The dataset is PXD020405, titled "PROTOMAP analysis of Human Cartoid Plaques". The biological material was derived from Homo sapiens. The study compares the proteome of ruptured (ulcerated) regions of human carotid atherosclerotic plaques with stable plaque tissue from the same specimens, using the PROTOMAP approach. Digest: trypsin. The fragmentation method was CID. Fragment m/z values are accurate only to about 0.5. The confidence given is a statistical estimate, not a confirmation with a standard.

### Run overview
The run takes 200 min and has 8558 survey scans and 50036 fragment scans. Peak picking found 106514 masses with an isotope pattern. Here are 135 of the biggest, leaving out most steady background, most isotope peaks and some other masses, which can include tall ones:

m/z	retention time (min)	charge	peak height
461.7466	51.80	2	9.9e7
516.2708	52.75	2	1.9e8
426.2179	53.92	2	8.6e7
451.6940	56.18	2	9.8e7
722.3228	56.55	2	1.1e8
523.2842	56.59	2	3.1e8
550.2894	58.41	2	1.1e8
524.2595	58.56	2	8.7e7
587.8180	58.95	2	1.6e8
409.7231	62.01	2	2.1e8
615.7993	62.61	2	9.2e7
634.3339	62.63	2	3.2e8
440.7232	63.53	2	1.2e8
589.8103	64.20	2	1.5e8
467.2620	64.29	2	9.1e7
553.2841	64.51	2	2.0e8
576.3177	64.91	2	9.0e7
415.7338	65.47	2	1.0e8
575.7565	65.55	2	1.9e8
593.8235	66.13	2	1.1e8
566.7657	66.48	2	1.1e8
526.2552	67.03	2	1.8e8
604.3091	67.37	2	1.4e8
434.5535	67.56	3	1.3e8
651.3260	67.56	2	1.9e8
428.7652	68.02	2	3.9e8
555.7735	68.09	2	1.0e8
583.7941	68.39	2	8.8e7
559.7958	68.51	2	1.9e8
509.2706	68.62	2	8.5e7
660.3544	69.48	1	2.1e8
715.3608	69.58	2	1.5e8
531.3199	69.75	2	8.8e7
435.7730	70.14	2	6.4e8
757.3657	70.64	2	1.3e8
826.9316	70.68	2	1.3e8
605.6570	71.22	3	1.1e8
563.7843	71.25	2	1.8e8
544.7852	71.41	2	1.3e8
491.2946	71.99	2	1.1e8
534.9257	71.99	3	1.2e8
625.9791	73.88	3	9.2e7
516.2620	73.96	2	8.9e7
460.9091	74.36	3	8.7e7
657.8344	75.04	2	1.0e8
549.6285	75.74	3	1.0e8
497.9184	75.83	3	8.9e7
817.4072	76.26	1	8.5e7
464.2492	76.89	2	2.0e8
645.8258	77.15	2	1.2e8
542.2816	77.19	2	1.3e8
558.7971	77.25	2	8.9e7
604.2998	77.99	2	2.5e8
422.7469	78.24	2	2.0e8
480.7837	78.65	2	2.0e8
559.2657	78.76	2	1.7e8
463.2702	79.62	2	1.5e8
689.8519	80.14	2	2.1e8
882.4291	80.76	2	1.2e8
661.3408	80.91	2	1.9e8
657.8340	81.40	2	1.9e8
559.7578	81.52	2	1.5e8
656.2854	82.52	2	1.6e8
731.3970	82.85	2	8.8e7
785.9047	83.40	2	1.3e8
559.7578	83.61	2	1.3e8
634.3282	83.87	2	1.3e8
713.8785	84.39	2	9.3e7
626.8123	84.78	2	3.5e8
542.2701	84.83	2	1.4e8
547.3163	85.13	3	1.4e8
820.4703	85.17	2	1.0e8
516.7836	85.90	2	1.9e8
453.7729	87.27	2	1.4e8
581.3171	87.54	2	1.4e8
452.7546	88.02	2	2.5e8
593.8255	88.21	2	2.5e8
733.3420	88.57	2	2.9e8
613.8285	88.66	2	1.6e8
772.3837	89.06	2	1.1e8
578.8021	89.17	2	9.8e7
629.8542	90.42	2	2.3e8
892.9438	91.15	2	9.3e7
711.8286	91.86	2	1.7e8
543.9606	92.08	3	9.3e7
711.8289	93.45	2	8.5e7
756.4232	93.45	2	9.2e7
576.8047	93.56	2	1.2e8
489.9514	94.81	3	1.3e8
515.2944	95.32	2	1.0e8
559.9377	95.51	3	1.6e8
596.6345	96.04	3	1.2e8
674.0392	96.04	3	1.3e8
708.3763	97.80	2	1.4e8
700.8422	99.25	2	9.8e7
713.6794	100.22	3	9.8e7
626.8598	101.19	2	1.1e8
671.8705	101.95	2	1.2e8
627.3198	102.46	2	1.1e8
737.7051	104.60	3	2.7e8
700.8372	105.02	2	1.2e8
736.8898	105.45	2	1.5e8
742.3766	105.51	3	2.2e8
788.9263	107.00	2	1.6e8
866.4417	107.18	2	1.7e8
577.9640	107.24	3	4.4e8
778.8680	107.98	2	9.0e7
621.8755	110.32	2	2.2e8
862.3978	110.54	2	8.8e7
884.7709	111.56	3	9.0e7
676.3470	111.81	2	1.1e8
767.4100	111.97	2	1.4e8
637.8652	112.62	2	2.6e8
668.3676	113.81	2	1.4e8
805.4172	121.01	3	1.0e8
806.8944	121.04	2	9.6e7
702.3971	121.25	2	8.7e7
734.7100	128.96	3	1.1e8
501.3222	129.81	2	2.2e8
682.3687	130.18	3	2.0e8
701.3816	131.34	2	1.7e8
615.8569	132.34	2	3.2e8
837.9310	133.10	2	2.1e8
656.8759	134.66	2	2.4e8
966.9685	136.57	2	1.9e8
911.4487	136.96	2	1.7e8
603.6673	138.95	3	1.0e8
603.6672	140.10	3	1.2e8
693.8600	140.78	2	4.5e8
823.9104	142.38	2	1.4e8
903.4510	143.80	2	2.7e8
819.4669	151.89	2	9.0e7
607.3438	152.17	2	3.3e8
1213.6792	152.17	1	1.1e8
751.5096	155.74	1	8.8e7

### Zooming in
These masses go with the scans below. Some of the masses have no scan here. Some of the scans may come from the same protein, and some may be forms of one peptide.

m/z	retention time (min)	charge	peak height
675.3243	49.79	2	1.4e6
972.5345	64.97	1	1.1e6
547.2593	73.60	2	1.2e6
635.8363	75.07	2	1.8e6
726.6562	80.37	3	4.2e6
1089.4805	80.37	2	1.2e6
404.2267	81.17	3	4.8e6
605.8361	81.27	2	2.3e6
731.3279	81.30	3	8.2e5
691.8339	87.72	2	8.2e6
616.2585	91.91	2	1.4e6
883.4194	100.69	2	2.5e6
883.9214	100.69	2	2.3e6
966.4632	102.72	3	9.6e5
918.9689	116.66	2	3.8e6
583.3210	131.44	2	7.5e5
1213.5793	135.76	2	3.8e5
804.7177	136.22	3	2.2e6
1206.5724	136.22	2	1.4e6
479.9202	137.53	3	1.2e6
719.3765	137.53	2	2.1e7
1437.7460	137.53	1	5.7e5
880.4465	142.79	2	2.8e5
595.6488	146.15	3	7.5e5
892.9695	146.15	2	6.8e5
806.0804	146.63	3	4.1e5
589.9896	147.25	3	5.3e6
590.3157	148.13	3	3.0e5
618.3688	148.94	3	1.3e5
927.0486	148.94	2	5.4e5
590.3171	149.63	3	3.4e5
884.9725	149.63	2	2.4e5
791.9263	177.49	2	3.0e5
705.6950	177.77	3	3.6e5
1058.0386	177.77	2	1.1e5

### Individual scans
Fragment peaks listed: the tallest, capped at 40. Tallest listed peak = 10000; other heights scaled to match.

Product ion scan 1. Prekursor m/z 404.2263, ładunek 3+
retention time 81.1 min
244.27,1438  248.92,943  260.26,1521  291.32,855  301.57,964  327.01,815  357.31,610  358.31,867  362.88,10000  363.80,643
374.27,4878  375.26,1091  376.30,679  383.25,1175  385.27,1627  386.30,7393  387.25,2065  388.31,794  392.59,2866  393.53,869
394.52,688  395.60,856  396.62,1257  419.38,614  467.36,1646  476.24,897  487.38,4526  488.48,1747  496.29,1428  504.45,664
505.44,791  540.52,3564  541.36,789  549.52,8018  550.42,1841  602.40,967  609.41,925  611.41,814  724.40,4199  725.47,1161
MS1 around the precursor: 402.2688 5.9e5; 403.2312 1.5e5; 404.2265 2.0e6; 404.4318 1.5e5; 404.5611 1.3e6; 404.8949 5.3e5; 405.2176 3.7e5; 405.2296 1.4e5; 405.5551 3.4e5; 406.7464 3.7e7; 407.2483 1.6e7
Peak identities: 260.26 = y2 +LK; 504.45 = y4 +ML; 358.31 = b3 +KQT; 505.44 = b4 +F; 476.24 = b8++; 467.36 = b8-H2O++; 487.38 = b4-H2O or y4-NH3
Interpretation: KQTFMAMLLK
Match confidence: probable, 90%
Source protein: NLR family CARD domain-containing protein 4 (NLRC4, Q9NPP4)

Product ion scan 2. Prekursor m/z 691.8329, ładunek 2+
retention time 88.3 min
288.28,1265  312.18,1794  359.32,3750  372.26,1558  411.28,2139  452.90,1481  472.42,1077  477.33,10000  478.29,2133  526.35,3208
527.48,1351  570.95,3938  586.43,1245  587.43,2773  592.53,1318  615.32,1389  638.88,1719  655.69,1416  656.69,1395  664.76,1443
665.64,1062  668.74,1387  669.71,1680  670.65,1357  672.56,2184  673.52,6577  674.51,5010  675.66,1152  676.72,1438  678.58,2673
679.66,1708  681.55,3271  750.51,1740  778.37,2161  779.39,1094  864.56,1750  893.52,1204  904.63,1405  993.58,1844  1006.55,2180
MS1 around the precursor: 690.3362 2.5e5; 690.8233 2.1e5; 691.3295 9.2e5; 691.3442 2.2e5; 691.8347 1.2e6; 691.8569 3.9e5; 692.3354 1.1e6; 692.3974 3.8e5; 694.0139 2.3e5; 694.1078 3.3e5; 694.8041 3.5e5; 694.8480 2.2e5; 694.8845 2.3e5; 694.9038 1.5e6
Peak identities: 288.28 = y2 +LR; 359.32 = y3 +A; 472.42 = y4 +I; 587.43 = y5 +N[+0.9840]; 750.51 = y6 +Y; 864.56 = y7 +N; 993.58 = y8 +E; 570.95 = y9++ +M[+15.9949]; 372.26 = b3-H2O; 615.32 = b5-H2O; 778.37 = b6-H2O; 1006.55 = b8-H2O
Interpretation: EIM[+15.9949]ENYN[+0.9840]IALR
Match confidence: secure, 98%
Source protein: Complement factor H (CFH, P08603) (or a close relative)

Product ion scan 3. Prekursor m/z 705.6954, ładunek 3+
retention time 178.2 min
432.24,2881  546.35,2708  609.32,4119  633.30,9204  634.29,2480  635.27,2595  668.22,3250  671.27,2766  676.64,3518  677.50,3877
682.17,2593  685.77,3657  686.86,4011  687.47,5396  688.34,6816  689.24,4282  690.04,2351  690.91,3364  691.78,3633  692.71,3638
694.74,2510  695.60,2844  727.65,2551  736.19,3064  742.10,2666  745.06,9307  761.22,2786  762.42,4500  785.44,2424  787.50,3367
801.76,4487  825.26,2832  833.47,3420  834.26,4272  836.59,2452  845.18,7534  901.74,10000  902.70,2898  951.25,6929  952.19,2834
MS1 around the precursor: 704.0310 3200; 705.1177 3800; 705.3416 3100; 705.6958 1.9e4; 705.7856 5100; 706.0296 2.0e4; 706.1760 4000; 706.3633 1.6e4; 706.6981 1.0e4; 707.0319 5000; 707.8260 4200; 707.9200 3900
Peak identities: 432.24 = y3 +C[+57.0215]PR; 546.35 = y4 +N; 633.30 = y5 +S; 762.42 = y6 +E; 833.47 = y7 +A; 695.60 = y12++; 745.06 = y13++ +V; 801.76 = y14++ +I; 845.18 = y15++ +S; 901.74 = y16++ +L; 951.25 = y17++ +V; 677.50 = b13++; 742.10 = b14++ +E; 785.44 = b15++ +S; 634.29 = y5 isotope
Interpretation: DVVLSIVNDLTIAESNC[+57.0215]PR
Match confidence: secure, 99%
Source protein: Collagen alpha-3(VI) chain (COL6A3, P12111)

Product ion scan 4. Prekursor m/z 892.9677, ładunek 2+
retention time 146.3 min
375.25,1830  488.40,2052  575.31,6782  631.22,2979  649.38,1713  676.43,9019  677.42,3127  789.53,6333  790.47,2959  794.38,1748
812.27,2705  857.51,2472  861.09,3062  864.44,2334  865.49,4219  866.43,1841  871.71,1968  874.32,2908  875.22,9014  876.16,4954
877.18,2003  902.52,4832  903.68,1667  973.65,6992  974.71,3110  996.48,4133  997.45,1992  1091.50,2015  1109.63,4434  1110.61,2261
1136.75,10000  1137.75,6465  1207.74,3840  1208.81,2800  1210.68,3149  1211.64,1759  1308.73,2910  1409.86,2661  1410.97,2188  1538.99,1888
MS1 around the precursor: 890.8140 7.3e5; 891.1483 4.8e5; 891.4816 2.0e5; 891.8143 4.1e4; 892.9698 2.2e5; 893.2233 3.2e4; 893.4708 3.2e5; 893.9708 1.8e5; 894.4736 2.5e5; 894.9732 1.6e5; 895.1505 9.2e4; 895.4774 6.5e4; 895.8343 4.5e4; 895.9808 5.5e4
Peak identities: 375.25 = y3 +N[+0.9840]LK; 488.40 = y4 +L; 575.31 = y5 +S; 676.43 = y6 +T; 789.53 = y7 +L; 902.52 = y8 +L; 973.65 = y9 +A; 1136.75 = y10 +Y; 1207.74 = y11 +A; 1308.73 = y12 +T; 1409.86 = y13 +T; 1538.99 = y14 +E; 649.38 = b6; 812.27 = b7 +Y; 996.48 = b9 +AL; 1109.63 = b10 +L; 1210.68 = b11 +T; 631.22 = b6-H2O; 794.38 = b7-H2O; 865.49 = b8-H2O; 1091.50 = b10-H2O; 677.42 = y6 isotope; 790.47 = y7 isotope; 866.43 = b8-H2O isotope; 903.68 = y8 isotope; 974.71 = y9 isotope; 997.45 = b9 isotope; 1110.61 = b10 isotope; 1137.75 = y10 isotope; 1208.81 = y11 isotope; 1211.64 = b11 isotope; 1410.97 = y13 isotope
Interpretation: M[+15.9949]VETTAYALLTSLN[+0.9840]LK
Match confidence: probable, 95%
Source protein: Complement C5 (C5, P01031)

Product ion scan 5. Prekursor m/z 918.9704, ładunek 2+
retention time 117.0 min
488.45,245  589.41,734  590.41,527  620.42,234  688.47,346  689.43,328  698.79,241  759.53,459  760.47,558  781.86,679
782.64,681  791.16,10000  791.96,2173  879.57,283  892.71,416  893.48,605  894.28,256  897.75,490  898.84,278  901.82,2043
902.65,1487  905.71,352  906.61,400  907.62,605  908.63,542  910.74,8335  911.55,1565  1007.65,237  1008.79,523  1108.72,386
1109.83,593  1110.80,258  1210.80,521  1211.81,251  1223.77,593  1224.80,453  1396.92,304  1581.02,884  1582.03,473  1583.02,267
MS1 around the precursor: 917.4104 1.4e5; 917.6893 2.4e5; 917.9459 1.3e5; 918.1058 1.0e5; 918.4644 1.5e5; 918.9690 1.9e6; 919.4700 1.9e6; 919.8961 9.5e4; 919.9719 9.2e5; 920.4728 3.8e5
Peak identities: 488.45 = y4; 589.41 = y5 +T; 688.47 = y6 +V; 759.53 = y7 +A; 906.61 = y8 +F; 1007.65 = y9 +T; 1108.72 = y10 +T
Interpretation: QEPSQ[+0.9840]GTTTFAVTSILR
Match confidence: uncertain, 60%
Next best: Q[+0.9840]EPSQGTTTFAVTSILR, outside chance, 15%; none of these, outside chance, 25%
Source protein: Immunoglobulin heavy constant alpha 1 (IGHA1, P01876), if the peptide is right

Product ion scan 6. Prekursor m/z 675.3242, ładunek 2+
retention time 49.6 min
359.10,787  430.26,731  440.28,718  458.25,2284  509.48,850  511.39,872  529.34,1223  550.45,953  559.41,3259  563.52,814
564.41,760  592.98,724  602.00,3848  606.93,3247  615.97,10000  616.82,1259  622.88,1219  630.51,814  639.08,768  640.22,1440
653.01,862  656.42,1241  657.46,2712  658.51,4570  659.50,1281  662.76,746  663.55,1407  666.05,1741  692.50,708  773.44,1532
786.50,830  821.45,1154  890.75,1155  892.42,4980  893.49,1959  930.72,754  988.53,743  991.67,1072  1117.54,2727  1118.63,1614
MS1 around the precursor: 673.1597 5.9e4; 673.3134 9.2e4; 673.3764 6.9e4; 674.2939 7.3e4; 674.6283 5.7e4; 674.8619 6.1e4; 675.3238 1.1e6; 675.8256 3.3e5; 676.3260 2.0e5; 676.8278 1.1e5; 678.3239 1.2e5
Peak identities: 692.50 = y6; 821.45 = y7 +E; 892.42 = y8 +A; 991.67 = y9 +V; 359.10 = b4; 458.25 = b5 +V; 529.34 = b6 +A; 658.51 = b7 +E; 786.50 = b8 +K; 988.53 = b10 +DS; 1117.54 = b11 +E; 559.41 = b11++; 440.28 = b5-H2O; 511.39 = b6-H2O; 430.26 = a5; 615.97 = b12++ or y12-H2O++; 659.50 = b7 isotope; 893.49 = y8 isotope; 1118.63 = b11 isotope
Interpretation: TGEAVAEKDSEIT
Match confidence: secure, 99%
Source protein: Complement C5 (C5, P01031)

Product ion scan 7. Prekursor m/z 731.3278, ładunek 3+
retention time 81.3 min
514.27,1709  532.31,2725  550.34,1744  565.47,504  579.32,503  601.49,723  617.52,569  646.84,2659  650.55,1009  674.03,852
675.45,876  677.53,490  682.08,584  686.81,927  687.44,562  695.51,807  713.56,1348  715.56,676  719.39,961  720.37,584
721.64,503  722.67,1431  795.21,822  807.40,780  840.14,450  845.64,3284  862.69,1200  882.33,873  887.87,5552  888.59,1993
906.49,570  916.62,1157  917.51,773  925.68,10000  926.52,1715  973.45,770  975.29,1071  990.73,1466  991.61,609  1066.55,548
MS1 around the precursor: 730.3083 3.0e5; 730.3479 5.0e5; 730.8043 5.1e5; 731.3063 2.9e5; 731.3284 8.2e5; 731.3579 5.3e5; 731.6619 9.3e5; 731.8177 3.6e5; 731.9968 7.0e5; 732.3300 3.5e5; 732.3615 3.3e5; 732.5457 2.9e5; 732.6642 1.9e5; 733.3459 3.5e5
Peak identities: 579.32 = y4; 973.45 = y8; 565.47 = y9++ +R; 686.81 = y11++ +GW; 795.21 = y13++ +ES; 845.64 = y14++ +T; 925.68 = y15++ +C[+57.0215]; 617.52 = y15+++; 975.29 = y16++ +V; 674.03 = y17+++ +A; 532.31 = b10++; 715.56 = b13++ +RPL; 807.40 = b15++ +PS; 887.87 = b16++ +C[+57.0215]; 916.62 = y15-H2O++
Interpretation: GDAVC[+57.0215]TESGWRPLPSC[+57.0215]E[+14.0157]EK
Match confidence: uncertain, 40%
Next best: GDAVC[+57.0215]TESGWRPLPSC[+57.0215]EE[+14.0157]K, uncertain, 40%; none of these, outside chance, 20%
Source protein: Complement factor H (CFH, P08603), if the peptide is right

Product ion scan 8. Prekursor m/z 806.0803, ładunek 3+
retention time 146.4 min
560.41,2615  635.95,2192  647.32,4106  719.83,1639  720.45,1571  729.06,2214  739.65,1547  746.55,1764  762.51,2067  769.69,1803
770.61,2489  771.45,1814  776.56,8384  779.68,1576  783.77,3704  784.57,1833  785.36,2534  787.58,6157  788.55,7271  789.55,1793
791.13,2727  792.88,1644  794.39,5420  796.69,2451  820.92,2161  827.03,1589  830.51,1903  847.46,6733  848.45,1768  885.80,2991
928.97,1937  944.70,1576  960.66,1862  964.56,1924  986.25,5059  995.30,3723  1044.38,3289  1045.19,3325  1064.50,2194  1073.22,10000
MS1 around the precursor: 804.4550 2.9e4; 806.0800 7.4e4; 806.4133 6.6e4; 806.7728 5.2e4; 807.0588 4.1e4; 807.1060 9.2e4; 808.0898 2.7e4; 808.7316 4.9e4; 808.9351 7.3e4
Peak identities: 560.41 = y4; 647.32 = y5 +S; 776.56 = y6 +E; 847.46 = y7 +A; 960.66 = y8 +I; 729.06 = b13++; 820.92 = b15++ +IA; 885.80 = b16++ +E; 928.97 = b17++ +S; 986.25 = b18++ +N; 1073.22 = b19++ +C[+71.0371]; 830.51 = y7-NH3; 848.45 = y7 isotope
Interpretation: MRDVVLSIVNDLTIAESNC[+71.0371]PR
Match confidence: uncertain, 40%
Next best: none of these, uncertain, 60%
Source protein: Collagen alpha-3(VI) chain (COL6A3, P12111), if the peptide is right

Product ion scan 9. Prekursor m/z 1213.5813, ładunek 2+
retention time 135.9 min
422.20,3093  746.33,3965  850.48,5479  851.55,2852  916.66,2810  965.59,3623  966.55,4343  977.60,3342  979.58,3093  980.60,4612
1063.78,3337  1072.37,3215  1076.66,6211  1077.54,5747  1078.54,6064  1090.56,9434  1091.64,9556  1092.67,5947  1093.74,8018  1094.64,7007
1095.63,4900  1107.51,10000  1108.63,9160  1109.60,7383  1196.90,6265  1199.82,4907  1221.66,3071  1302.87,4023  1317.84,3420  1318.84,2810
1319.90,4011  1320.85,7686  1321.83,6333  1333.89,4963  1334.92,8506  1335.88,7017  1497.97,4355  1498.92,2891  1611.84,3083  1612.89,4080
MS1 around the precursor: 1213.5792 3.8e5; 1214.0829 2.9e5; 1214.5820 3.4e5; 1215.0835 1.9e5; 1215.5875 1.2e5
Peak identities: 422.20 = y3 +TC[+71.0371]K; 850.48 = y7; 979.58 = y8 +E; 1107.51 = y9 +Q; 1333.89 = y11 +LI; 1093.74 = b9; 1319.90 = b11 +LI; 1076.66 = b9-NH3; 851.55 = y7 isotope; 1094.64 = b9 isotope
Interpretation: VSVLC[+57.0215]QENYLIQEGEEITC[+71.0371]K
Match confidence: outside chance, 25%
Next best: none of these, favoured, 75%
Source protein: Complement factor H (CFH, P08603), if the peptide is right

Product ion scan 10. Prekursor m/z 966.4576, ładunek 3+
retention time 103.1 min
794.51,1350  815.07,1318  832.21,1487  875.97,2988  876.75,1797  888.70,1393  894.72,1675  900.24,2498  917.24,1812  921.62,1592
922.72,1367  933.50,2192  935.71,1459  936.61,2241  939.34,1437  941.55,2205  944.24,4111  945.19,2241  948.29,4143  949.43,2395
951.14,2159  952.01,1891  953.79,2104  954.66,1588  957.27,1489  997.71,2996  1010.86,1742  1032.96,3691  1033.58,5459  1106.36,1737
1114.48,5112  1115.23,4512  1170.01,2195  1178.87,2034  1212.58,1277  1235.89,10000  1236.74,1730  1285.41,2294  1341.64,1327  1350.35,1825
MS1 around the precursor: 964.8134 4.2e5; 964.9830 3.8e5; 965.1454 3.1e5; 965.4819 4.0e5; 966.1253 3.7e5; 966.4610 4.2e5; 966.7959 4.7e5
Peak identities: 997.71 = y17++; 1032.96 = y18++ +A; 1114.48 = y19++ +Y; 1178.87 = y20++ +Q; 1235.89 = y21++ +N[+0.9840]; 1350.35 = y23++ +EV; 944.24 = b16++; 875.97 = y15++ or b15++
Interpretation: VVEVN[+0.9840]QYANEC[+57.0215]AEENHPDLPLIQSK
Match confidence: outside chance, 35%
Next best: VVEVNQ[+0.9840]YANEC[+57.0215]AEENHPDLPLIQSK, outside chance, 20%; VVEVNQYAN[+0.9840]EC[+57.0215]AEENHPDLPLIQSK, outside chance, 20%; VVEVNQYANEC[+57.0215]AEEN[+0.9840]HPDLPLIQSK, outside chance, 5%; none of these, outside chance, 20%
Source protein: Spectrin alpha chain, erythrocytic 1 (SPTA1, P02549), if the peptide is right

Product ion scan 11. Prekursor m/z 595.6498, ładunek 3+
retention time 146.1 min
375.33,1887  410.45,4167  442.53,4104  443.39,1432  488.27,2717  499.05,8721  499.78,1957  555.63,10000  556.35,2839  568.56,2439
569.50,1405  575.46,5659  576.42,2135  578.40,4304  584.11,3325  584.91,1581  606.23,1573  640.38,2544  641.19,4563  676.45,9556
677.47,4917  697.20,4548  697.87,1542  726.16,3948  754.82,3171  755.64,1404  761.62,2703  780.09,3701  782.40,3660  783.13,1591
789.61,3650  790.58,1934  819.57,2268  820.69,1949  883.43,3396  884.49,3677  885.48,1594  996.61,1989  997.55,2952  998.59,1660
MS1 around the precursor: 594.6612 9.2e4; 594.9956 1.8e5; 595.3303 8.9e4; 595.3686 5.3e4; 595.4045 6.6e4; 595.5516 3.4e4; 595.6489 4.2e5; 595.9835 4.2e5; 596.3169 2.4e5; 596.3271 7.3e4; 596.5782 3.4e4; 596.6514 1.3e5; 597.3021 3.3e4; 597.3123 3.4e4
Same neutral mass as scan 4, at another charge and at about the same time. Shared peaks include that scan's b9, y3, y4, y5, y6 and y7.
Peak identities: 375.33 = y3 +N[+0.9840]LK; 488.27 = y4 +L; 575.46 = y5 +S; 676.45 = y6 +T; 789.61 = y7 +L; 819.57 = y15++; 578.40 = b5; 883.43 = b8 +AYA; 442.53 = b8++; 996.61 = b9 +L; 499.05 = b9++; 555.63 = b10++ +L; 606.23 = b11++ +T; 640.38 = b12-H2O++; 576.42 = y5 isotope; 677.47 = y6 isotope; 790.58 = y7 isotope
Interpretation: M[+15.9949]VETTAYALLTSLN[+0.9840]LK
Match confidence: probable, 95%
Source protein: Complement C5 (C5, P01031)

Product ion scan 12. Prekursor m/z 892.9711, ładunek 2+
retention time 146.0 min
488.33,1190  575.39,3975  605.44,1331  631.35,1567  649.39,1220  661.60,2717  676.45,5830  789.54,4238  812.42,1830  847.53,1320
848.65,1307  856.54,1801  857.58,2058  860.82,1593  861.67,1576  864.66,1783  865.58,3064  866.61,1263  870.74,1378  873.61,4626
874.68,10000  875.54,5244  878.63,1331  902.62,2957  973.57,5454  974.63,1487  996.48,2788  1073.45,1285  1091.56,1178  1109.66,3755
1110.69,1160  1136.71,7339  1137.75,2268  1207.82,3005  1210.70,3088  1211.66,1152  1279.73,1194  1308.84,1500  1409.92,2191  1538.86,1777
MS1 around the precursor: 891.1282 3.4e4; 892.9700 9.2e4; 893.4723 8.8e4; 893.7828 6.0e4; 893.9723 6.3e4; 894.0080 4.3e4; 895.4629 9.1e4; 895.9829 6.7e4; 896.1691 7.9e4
Same neutral mass as scan 11, at another charge and at about the same time. Recurring here: that scan's b9, y4, y5, y6 and y7.
Peak identities: 488.33 = y4; 575.39 = y5 +S; 676.45 = y6 +T; 789.54 = y7 +L; 902.62 = y8 +L; 973.57 = y9 +A; 1136.71 = y10 +Y; 1207.82 = y11 +A; 1308.84 = y12 +T; 1409.92 = y13 +T; 1538.86 = y14 +E; 649.39 = b6; 812.42 = b7 +Y; 996.48 = b9 +AL; 1109.66 = b10 +L; 1210.70 = b11 +T; 631.35 = b6-H2O; 1091.56 = b10-H2O; 1279.73 = b12-H2O; 974.63 = y9 isotope; 1110.69 = b10 isotope; 1137.75 = y10 isotope; 1211.66 = b11 isotope
Interpretation: M[+15.9949]VETTAYALLTSLN[+0.9840]LK
Match confidence: probable, 95%
Source protein: Complement C5 (C5, P01031)

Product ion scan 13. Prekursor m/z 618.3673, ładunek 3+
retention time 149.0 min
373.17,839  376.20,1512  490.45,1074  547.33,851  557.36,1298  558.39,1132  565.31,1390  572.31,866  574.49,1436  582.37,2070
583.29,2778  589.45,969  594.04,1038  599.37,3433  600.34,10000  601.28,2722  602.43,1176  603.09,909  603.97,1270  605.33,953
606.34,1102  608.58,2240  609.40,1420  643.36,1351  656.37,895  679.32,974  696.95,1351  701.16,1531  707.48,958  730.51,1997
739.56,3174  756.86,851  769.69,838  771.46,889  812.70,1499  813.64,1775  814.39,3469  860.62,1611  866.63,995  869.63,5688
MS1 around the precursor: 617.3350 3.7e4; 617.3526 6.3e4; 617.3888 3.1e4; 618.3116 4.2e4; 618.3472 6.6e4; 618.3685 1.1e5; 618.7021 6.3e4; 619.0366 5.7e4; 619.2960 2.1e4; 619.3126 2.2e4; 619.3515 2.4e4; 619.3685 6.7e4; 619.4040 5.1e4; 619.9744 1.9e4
Peak identities: 376.20 = y3 +PYP; 643.36 = y6 +PGI; 771.46 = y7 +K; 707.48 = y13++; 756.86 = y14++ +V; 813.64 = y15++ +L; 739.56 = b14++; 869.63 = b16++ +PY
Interpretation: LNLVATPLFLKPGIPYP
Match confidence: probable, 85%
Next best: none of these, outside chance, 15%
Source protein: Complement C5 (C5, P01031)

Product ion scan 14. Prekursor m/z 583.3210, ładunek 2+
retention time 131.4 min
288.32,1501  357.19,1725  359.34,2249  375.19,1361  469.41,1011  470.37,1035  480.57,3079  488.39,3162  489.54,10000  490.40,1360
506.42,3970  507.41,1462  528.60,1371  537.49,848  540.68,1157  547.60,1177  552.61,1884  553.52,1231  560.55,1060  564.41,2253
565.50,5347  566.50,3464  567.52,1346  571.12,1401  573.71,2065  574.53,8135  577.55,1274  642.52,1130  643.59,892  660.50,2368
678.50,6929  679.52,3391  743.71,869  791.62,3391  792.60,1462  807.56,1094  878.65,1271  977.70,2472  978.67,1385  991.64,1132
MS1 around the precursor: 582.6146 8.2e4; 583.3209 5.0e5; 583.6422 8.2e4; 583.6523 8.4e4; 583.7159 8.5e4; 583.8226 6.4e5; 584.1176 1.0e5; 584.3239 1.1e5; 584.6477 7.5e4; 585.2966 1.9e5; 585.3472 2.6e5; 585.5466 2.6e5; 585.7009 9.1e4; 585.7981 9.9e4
Peak identities: 288.32 = y2 +LR; 359.34 = y3 +A; 506.42 = y4 +F; 577.55 = y5 +A; 678.50 = y6 +T; 791.62 = y7 +L; 977.70 = y8 +W; 489.54 = y8++; 375.19 = b3 +STW; 488.39 = b4 +L; 807.56 = b7 +TAF; 878.65 = b8 +A; 991.64 = b9 +L; 357.19 = b3-H2O; 470.37 = b4-H2O; 642.52 = b6-H2O; 660.50 = b6 or y6-H2O; 574.53 = precursor-H2O++; 507.41 = y4 isotope; 679.52 = y6 isotope; 792.60 = y7 isotope; 978.67 = y8 isotope
Interpretation: STWLTAFALR
Match confidence: secure, 99%
Source protein: Complement C5 (C5, P01031)

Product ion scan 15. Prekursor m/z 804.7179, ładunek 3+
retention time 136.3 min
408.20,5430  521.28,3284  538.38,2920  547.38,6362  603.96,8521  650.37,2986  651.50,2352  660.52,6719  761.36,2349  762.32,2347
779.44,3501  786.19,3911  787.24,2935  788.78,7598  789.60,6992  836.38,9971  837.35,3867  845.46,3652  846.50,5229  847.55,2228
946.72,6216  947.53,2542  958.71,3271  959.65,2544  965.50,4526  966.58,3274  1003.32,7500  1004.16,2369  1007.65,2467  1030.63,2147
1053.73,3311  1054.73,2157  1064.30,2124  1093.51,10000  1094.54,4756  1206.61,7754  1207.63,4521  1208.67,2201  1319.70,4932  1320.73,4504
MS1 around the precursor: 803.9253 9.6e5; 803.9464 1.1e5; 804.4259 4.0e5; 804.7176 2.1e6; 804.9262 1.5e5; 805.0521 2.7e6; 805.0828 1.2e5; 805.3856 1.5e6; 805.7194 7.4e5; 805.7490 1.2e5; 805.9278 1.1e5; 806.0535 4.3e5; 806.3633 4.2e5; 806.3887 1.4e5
Peak identities: 408.20 = y3 +TC[+57.0215]K; 521.28 = y4 +I; 650.37 = y5 +E; 779.44 = y6 +E; 836.38 = y7 +G; 965.50 = y8 +E; 1007.65 = y16++; 1064.30 = y17++ +L; 788.78 = b13++; 946.72 = b16++ +GEE; 1003.32 = b17++ +I; 1053.73 = b18++ +T; 761.36 = y6-H2O; 547.38 = y9++ or b9++; 603.96 = y10++ or b10++; 660.52 = y11++ or b11++; 1093.51 = y9 or b9; 1206.61 = y10 or b10; 1319.70 = y11 or b11; 837.35 = y7 isotope; 966.58 = y8 isotope
Interpretation: VSVLC[+57.0215]QENYLIQEGEEITC[+57.0215]K
Match confidence: secure, 99%
Source protein: Complement factor H (CFH, P08603)

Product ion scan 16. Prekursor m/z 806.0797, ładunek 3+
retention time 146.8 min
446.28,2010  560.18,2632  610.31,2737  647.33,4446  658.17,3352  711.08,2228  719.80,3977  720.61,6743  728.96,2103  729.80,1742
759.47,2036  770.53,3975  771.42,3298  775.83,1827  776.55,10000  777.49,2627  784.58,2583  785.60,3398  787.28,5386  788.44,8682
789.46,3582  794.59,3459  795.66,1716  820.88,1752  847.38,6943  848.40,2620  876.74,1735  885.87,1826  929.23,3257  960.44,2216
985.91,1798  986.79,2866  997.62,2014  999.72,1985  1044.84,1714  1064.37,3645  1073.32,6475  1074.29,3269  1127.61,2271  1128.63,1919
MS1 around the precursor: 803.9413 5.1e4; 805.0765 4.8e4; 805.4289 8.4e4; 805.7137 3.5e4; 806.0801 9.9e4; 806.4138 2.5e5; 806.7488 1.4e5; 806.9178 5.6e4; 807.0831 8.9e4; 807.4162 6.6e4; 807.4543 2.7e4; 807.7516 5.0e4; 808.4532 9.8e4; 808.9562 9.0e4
Peak identities: 446.28 = y3 +C[+71.0371]PR; 560.18 = y4 +N; 647.33 = y5 +S; 847.38 = y7 +AE; 960.44 = y8 +I; 1127.61 = b10; 728.96 = b13++ +DLT; 785.60 = b14++ +I; 820.88 = b15++ +A; 885.87 = b16++ +E; 929.23 = b17++ +S; 985.91 = b18++ +N; 1073.32 = b19++ +C[+71.0371]; 776.55 = b14-H2O++ or y6; 848.40 = y7 isotope; 1128.63 = b10 isotope
Interpretation: MRDVVLSIVNDLTIAESNC[+71.0371]PR
Match confidence: uncertain, 40%
Next best: none of these, uncertain, 60%
Source protein: Collagen alpha-3(VI) chain (COL6A3, P12111), if the peptide is right

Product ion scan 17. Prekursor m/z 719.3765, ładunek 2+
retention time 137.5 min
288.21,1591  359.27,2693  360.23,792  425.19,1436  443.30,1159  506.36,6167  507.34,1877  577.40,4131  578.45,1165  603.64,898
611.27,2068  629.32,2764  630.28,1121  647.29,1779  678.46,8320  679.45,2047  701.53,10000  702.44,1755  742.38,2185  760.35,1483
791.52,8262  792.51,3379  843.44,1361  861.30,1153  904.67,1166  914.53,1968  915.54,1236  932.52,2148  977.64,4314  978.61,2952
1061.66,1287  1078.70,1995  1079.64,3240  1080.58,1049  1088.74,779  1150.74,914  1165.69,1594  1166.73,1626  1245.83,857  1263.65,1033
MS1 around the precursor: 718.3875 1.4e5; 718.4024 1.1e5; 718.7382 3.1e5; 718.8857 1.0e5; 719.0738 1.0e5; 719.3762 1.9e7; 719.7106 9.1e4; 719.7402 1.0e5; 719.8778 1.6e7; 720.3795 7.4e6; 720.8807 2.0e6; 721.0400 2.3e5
Against scan 14, this peptide measures about 272.11 Da heavier. The peaks in common include scan 14's y2, y3, y4, y5, y6, y7 and y8. Moved by the same mass: scan 14's b3 to 647.29 (b7 here), b4 to 760.35 (b8 here), b7 to 1079.64 (b11 here), b8 to 1150.74 (b12 here), b9 to 1263.65 (b13 here).
Peak identities: 288.21 = y2 +LR; 359.27 = y3 +A; 506.36 = y4 +F; 577.40 = y5 +A; 678.46 = y6 +T; 791.52 = y7 +L; 977.64 = y8 +W; 1078.70 = y9 +T; 1165.69 = y10 +S; 360.23 = b5; 647.29 = b7 +TW; 760.35 = b8 +L; 932.52 = b10 +TA; 1079.64 = b11 +F; 1150.74 = b12 +A; 1263.65 = b13 +L; 1061.66 = y9-NH3; 443.30 = b6-H2O; 629.32 = b7-H2O; 742.38 = b8-H2O; 843.44 = b9-H2O; 914.53 = b10-H2O; 507.34 = y4 isotope; 578.45 = y5 isotope; 630.28 = b7-H2O isotope; 679.45 = y6 isotope; 792.51 = y7 isotope; 915.54 = b10-H2O isotope; 978.61 = y8 isotope; 1080.58 = b11 isotope
Interpretation: GGSASTWLTAFALR
Match confidence: secure, 99%
Source protein: Complement C5 (C5, P01031)

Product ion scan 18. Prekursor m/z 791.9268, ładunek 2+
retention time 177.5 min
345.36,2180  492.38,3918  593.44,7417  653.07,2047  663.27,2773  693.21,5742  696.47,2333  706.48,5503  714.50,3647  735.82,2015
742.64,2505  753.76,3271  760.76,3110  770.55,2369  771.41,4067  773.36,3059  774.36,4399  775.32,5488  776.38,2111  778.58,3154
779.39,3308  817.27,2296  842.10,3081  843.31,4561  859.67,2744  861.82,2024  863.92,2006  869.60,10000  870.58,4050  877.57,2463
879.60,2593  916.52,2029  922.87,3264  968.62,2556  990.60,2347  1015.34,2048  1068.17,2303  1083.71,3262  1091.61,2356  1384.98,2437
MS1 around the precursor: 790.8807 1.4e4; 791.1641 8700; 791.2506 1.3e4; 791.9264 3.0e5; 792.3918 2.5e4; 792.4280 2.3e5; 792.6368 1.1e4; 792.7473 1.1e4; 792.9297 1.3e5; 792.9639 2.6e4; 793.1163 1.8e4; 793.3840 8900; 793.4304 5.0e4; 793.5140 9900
Peak identities: 345.36 = y3 +GIR; 492.38 = y4 +F; 593.44 = y5 +T; 706.48 = y6 +I; 869.60 = y7 +Y; 968.62 = y8 +V; 1083.71 = y9 +D; 1384.98 = y12 +TEA; 693.21 = y12++; 742.64 = y13++ +V; 714.50 = b7; 877.57 = b8 +Y; 990.60 = b9 +I; 1091.61 = b10 +T; 696.47 = b7-H2O; 870.58 = y7 isotope
Interpretation: VVTEADVYITFGIR
Match confidence: secure, 99%
Source protein: Complement C5 (C5, P01031)

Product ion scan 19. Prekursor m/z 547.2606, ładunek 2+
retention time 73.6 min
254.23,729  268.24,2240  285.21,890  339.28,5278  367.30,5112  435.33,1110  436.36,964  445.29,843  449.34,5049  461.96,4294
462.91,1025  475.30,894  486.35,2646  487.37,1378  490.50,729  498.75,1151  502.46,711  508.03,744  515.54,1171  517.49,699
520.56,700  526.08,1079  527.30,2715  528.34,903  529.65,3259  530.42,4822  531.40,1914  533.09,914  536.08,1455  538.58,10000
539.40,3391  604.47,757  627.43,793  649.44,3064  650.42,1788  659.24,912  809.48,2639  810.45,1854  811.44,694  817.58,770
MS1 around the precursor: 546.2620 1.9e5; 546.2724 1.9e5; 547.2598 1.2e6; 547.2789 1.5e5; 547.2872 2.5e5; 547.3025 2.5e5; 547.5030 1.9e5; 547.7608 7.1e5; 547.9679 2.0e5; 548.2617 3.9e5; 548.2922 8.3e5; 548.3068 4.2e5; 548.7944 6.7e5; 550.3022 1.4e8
Peak identities: 435.33 = y3 +LM[+15.9949]R; 649.44 = y5 +VN[+0.9840]; 809.48 = y6 +C[+57.0215]; 461.96 = y7++ +L; 285.21 = b3 +GNL; 445.29 = b4 +C[+57.0215]; 659.24 = b6 +VN[+0.9840]; 268.24 = b3-NH3; 527.30 = b5-NH3; 538.58 = precursor-H2O++; 528.34 = b5-NH3 isotope
Interpretation: GNLC[+57.0215]VN[+0.9840]LM[+15.9949]R
Match confidence: probable, 95%
Source protein: Complement C1q subcomponent subunit B (C1QB, P02746)

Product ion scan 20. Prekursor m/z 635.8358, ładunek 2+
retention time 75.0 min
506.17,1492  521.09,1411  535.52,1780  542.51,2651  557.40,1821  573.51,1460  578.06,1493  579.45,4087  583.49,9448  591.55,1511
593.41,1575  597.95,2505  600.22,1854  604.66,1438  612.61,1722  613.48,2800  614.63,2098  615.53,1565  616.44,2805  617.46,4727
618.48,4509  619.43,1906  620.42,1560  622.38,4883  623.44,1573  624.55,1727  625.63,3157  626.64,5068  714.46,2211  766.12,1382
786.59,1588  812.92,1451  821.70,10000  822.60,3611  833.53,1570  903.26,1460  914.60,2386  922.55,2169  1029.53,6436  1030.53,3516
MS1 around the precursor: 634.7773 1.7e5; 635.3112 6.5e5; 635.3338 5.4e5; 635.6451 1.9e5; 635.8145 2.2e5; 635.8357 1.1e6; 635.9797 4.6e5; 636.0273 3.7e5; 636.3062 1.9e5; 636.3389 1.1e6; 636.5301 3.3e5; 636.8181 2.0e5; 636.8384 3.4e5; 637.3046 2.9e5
Peak identities: 714.46 = y6; 914.60 = y8 +VT; 1029.53 = y9 +D; 579.45 = y10++ +Q; 557.40 = b5; 626.64 = precursor-H2O++; 1030.53 = y9 isotope
Interpretation: LQDVTFSSFVK
Match confidence: probable, 90%
Source protein: Fibrocystin (PKHD1, P08F94)

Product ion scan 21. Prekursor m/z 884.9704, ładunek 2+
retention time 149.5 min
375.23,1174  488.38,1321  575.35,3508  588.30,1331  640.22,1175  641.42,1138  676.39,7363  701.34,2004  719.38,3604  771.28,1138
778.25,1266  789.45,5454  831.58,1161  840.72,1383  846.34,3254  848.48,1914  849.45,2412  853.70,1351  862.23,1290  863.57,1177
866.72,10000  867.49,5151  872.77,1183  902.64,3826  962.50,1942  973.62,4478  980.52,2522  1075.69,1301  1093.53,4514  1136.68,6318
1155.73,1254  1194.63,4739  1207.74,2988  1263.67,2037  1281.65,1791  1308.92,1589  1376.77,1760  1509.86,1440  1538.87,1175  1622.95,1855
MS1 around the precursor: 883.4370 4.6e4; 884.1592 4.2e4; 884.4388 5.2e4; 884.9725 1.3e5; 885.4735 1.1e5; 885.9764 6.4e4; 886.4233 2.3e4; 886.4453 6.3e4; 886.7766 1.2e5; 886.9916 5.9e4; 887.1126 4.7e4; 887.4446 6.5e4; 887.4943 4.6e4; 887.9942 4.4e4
Relative to scan 4, this peptide measures about 15.99 Da lighter. Shared peaks include scan 4's y6, y7, y8, y9, y10, y11, y12 and y14. Moved by the same mass: that scan's b9 to 980.52, b10 to 1093.53, b11 to 1194.63.
Peak identities: 375.23 = y3 +N[+0.9840]LK; 488.38 = y4 +L; 575.35 = y5 +S; 676.39 = y6 +T; 789.45 = y7 +L; 902.64 = y8 +L; 973.62 = y9 +A; 1136.68 = y10 +Y; 1207.74 = y11 +A; 1308.92 = y12 +T; 1538.87 = y14 +ET; 980.52 = b9; 1093.53 = b10 +L; 1194.63 = b11 +T; 1281.65 = b12 +S; 1509.86 = b14 +LN[+0.9840]; 1622.95 = b15 +L; 778.25 = b7-H2O; 849.45 = b8-H2O; 962.50 = b9-H2O; 1075.69 = b10-H2O; 1263.67 = b12-H2O; 1376.77 = b13-H2O
Interpretation: MVETTAYALLTSLN[+0.9840]LK
Match confidence: secure, 98%
Source protein: Complement C5 (C5, P01031)

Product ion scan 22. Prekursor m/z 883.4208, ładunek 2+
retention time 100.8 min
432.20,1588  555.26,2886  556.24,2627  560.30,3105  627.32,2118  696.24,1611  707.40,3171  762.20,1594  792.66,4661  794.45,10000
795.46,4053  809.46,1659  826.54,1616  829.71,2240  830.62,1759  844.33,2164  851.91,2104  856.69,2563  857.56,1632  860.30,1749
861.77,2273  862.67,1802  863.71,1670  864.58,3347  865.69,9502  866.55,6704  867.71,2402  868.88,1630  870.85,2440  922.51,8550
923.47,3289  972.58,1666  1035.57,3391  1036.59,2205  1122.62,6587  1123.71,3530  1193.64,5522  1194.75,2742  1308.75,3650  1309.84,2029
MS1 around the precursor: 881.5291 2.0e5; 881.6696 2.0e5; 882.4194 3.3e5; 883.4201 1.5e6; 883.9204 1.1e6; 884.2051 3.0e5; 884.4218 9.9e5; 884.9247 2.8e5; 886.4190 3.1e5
Peak identities: 432.20 = y3 +QER; 560.30 = y4 +Q; 707.40 = y5 +F; 794.45 = y6 +S; 922.51 = y7 +Q; 1035.57 = y8 +L; 1122.62 = y9 +S; 1193.64 = y10 +A; 1308.75 = y11 +D; 762.20 = y13++ +TL; 844.33 = b8; 972.58 = b9 +Q; 555.26 = b5-H2O; 627.32 = b6-NH3; 795.46 = y6 isotope; 923.47 = y7 isotope; 1036.59 = y8 isotope; 1123.71 = y9 isotope; 1194.75 = y10 isotope; 1309.84 = y11 isotope
Interpretation: QDTLDASLQSFQQER
Match confidence: secure, 99%
Source protein: Spectrin alpha chain, erythrocytic 1 (SPTA1, P02549)

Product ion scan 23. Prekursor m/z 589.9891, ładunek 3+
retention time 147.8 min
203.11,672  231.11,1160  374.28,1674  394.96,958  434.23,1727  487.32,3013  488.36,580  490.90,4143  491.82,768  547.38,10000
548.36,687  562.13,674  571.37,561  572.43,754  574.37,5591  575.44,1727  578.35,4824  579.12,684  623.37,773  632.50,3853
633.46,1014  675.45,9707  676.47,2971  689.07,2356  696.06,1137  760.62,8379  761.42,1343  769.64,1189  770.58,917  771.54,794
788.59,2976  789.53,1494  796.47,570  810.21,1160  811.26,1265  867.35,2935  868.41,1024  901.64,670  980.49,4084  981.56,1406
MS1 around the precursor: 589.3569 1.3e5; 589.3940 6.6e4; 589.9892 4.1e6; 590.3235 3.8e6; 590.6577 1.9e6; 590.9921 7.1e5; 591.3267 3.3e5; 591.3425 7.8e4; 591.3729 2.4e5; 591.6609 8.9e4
Compared with scan 11, this peptide measures about 16.98 Da lighter. Moved by the same mass, divided by the ion's charge: scan 11's b8++ to 434.23, b9++ to 490.90, b10++ to 547.38.
Peak identities: 374.28 = y3 +NLK; 487.32 = y4 +L; 574.37 = y5 +S; 675.45 = y6 +T; 788.59 = y7 +L; 394.96 = y7++; 901.64 = y8 +L; 769.64 = y14++; 231.11 = b2 +MV; 562.13 = b5 +ETT; 796.47 = b7 +AY; 867.35 = b8 +A; 434.23 = b8++; 980.49 = b9 +L; 490.90 = b9++; 547.38 = b10++ +L; 811.26 = b15++; 696.06 = y13-H2O++; 760.62 = y14-H2O++; 810.21 = y15-H2O++; 632.50 = b12-H2O++; 689.07 = b13-H2O++; 203.11 = a2; 488.36 = y4 isotope; 575.44 = y5 isotope; 676.47 = y6 isotope; 789.53 = y7 isotope; 868.41 = b8 isotope; 981.56 = b9 isotope
Interpretation: MVETTAYALLTSLNLK
Match confidence: secure, 99%
Source protein: Complement C5 (C5, P01031)

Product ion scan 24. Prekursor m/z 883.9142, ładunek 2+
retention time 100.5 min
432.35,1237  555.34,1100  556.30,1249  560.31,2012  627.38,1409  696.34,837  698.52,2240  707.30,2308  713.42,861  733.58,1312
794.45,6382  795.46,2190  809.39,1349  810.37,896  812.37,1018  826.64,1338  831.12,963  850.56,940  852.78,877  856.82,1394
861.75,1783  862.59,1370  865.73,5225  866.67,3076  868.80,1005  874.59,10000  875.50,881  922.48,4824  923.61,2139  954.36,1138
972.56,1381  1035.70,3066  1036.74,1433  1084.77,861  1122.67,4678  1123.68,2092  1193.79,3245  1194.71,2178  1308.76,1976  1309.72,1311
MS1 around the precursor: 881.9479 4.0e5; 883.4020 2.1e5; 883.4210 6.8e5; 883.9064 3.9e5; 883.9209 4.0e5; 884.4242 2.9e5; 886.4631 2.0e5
Peak identities: 432.35 = y3 +QER; 560.31 = y4 +Q; 707.30 = y5 +F; 794.45 = y6 +S; 922.48 = y7 +Q; 1035.70 = y8 +L; 1122.67 = y9 +S; 1193.79 = y10 +A; 1308.76 = y11 +D; 972.56 = b9; 555.34 = b5-H2O; 556.30 = b5-NH3; 627.38 = b6-NH3; 713.42 = b7-H2O; 874.59 = precursor-H2O++; 795.46 = y6 isotope; 923.61 = y7 isotope; 1036.74 = y8 isotope; 1123.68 = y9 isotope; 1194.71 = y10 isotope; 1309.72 = y11 isotope
Interpretation: QDTLDASLQSFQQER via the M+1 peak
Match confidence: probable, 85%
Next best: none of these, outside chance, 15%
Source protein: Spectrin alpha chain, erythrocytic 1 (SPTA1, P02549)

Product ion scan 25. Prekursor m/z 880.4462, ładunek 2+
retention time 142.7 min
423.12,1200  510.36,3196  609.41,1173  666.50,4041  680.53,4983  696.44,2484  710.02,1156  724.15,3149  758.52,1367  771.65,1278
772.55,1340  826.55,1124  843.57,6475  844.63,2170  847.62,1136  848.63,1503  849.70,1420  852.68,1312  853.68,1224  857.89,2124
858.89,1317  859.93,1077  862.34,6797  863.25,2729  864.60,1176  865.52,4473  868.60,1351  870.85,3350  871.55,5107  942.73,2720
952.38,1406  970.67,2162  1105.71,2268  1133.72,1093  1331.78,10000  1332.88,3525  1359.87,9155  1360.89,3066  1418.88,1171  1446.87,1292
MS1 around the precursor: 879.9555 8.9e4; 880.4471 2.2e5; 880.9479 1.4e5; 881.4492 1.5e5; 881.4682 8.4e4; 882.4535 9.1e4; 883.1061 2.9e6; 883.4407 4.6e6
Peak identities: 510.36 = y4; 609.41 = y5 +V; 696.44 = y6 +S; 843.57 = y7 +F; 942.73 = y8 +V; 1105.71 = y9 +Y; 1331.78 = y11 +PE; 666.50 = y11++; 1418.88 = y12 +S; 710.02 = y12++; 826.55 = y7-NH3; 1133.72 = b10-H2O; 871.55 = precursor-H2O++; 844.63 = y7 isotope; 1332.88 = y11 isotope
Interpretation: [+27.9949]-ISLSPEYVFSVSTFR
Match confidence: uncertain, 50%
Next best: IS[+27.9949]LSPEYVFSVSTFR, outside chance, 20%; ISLS[+27.9949]PEYVFSVSTFR, outside chance, 20%; none of these, outside chance, 10%
Source protein: Collagen alpha-3(VI) chain (COL6A3, P12111)

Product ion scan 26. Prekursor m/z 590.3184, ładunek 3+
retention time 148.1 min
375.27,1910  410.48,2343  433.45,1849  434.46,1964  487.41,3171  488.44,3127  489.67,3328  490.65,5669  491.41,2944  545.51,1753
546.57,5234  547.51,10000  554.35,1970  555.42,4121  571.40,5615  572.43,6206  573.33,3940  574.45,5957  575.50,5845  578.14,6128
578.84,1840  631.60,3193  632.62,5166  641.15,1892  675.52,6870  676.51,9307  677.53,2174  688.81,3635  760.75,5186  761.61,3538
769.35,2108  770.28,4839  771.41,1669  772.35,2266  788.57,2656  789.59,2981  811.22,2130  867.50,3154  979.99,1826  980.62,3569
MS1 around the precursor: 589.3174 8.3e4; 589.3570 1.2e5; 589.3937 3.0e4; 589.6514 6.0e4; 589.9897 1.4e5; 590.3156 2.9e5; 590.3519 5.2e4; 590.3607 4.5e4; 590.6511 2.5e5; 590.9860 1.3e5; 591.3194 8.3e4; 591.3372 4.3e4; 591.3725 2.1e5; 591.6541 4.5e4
The same neutral mass as scan 21, at another charge. The peaks in common include scan 21's b9, y3, y4, y6 and y7.
Peak identities: 375.27 = y3 +N[+0.9840]LK; 488.44 = y4 +L; 676.51 = y6 +TS; 789.59 = y7 +L; 487.41 = y9++ +AL; 770.28 = y14++; 867.50 = b8; 434.46 = b8++; 980.62 = b9 +L; 547.51 = b10++ +L; 632.62 = b12-H2O++; 677.53 = y6 isotope
Interpretation: MVETTAYALLTSLN[+0.9840]LK
Match confidence: probable, 95%
Source protein: Complement C5 (C5, P01031)

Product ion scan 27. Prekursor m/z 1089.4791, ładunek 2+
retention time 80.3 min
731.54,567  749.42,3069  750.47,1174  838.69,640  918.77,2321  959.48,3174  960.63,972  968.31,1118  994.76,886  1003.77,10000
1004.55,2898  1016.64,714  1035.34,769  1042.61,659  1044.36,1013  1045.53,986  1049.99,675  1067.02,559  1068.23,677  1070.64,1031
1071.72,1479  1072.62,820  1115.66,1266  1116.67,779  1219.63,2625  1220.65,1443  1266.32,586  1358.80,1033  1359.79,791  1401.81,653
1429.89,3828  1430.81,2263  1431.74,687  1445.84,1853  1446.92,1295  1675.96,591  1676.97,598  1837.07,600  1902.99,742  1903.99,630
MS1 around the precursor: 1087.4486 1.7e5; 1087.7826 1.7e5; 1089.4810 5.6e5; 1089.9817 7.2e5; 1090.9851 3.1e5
Peak identities: 749.42 = y6; 959.48 = y8 +PL; 1115.66 = y9 +R; 1358.80 = y11 +GW; 1445.84 = y12 +S; 1675.96 = y14 +TE; 838.69 = y14++; 918.77 = y15++ +C[+57.0215]; 968.31 = y16++ +V; 1003.77 = y17++ +A; 1219.63 = b11; 1429.89 = b13 +PL; 1902.99 = b17; 1016.64 = b18++ +E; 731.54 = y6-H2O; 994.76 = y17-H2O++; 1401.81 = a13; 750.47 = y6 isotope; 960.63 = y8 isotope; 1116.67 = y9 isotope; 1220.65 = b11 isotope; 1359.79 = y11 isotope; 1430.81 = b13 isotope; 1446.92 = y12 isotope; 1676.97 = y14 isotope; 1903.99 = b17 isotope
Interpretation: GDAVC[+57.0215]TESGWRPLPSC[+57.0215]EEK
Match confidence: secure, 99%
Source protein: Complement factor H (CFH, P08603)

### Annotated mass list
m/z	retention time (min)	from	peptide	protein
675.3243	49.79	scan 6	TGEAVAEKDSEIT	C5
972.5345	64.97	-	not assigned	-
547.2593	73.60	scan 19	GNLC[+57.0215]VN[+0.9840]LM[+15.9949]R	C1QB
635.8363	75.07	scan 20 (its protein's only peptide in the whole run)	LQDVTFSSFVK	PKHD1 (rests on one peptide)
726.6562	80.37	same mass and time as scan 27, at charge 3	GDAVC[+57.0215]TESGWRPLPSC[+57.0215]EEK	CFH
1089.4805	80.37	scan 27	GDAVC[+57.0215]TESGWRPLPSC[+57.0215]EEK	CFH
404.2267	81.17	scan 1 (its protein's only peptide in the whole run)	KQTFMAMLLK	NLRC4 (rests on one peptide)
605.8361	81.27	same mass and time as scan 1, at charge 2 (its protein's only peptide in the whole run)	KQTFMAMLLK	NLRC4 (rests on one peptide)
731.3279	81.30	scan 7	GDAVC[+57.0215]TESGWRPLPSC[+57.0215]E[+14.0157]EK (only a guess)	CFH, if the peptide is right
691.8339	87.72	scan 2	EIM[+15.9949]ENYN[+0.9840]IALR	CFH (or a close relative)
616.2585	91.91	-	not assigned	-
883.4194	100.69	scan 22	QDTLDASLQSFQQER	SPTA1
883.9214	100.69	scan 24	QDTLDASLQSFQQER via the M+1 peak	SPTA1
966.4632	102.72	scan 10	VVEVN[+0.9840]QYANEC[+57.0215]AEENHPDLPLIQSK (only a guess)	SPTA1, if the peptide is right
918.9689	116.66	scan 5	QEPSQ[+0.9840]GTTTFAVTSILR (uncertain)	IGHA1, if the peptide is right
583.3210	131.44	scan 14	STWLTAFALR	C5
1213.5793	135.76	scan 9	VSVLC[+57.0215]QENYLIQEGEEITC[+71.0371]K (only a guess)	CFH, if the peptide is right
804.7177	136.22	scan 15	VSVLC[+57.0215]QENYLIQEGEEITC[+57.0215]K	CFH
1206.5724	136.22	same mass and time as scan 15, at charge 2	VSVLC[+57.0215]QENYLIQEGEEITC[+57.0215]K	CFH
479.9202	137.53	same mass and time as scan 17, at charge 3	GGSASTWLTAFALR	C5
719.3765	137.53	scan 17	GGSASTWLTAFALR	C5
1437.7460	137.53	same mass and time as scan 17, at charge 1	GGSASTWLTAFALR	C5
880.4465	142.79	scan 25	[+27.9949]-ISLSPEYVFSVSTFR (site uncertain)	COL6A3
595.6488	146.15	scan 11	M[+15.9949]VETTAYALLTSLN[+0.9840]LK	C5
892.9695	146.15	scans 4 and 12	M[+15.9949]VETTAYALLTSLN[+0.9840]LK	C5
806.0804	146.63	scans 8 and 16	MRDVVLSIVNDLTIAESNC[+71.0371]PR (only a guess)	COL6A3, if the peptide is right
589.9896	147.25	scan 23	MVETTAYALLTSLNLK	C5
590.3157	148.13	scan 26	MVETTAYALLTSLN[+0.9840]LK	C5
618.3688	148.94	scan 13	LNLVATPLFLKPGIPYP	C5
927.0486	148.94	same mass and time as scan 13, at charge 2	LNLVATPLFLKPGIPYP	C5
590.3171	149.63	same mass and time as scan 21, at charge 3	MVETTAYALLTSLN[+0.9840]LK	C5
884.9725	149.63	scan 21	MVETTAYALLTSLN[+0.9840]LK	C5
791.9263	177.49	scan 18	VVTEADVYITFGIR	C5
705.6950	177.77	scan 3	DVVLSIVNDLTIAESNC[+57.0215]PR	COL6A3
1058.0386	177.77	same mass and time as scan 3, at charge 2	DVVLSIVNDLTIAESNC[+57.0215]PR	COL6A3

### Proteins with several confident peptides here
- Scans 2, 15 and 27: 3 peptides of Complement factor H (CFH, P08603). These scans cover residues 247-265, 835-854 and 1172-1182 of its 1231 residues. 1 of the peptides could also come from a close relative. Scans 7 and 9 may belong here too.
- Scans 3 and 25: 2 peptides of Collagen alpha-3(VI) chain (COL6A3, P12111). These scans cover residues 1381-1395 and 2423-2441 of its 3177 residues. Scans 8 and 16 may belong here too.
- Scans 4, 6, 11, 12, 13, 14, 17, 18, 21, 23 and 26: 6 peptides of Complement C5 (C5, P01031). These scans cover residues 259-272, 354-370, 1071-1084, 1247-1262 and 1587-1599 of its 1676 residues.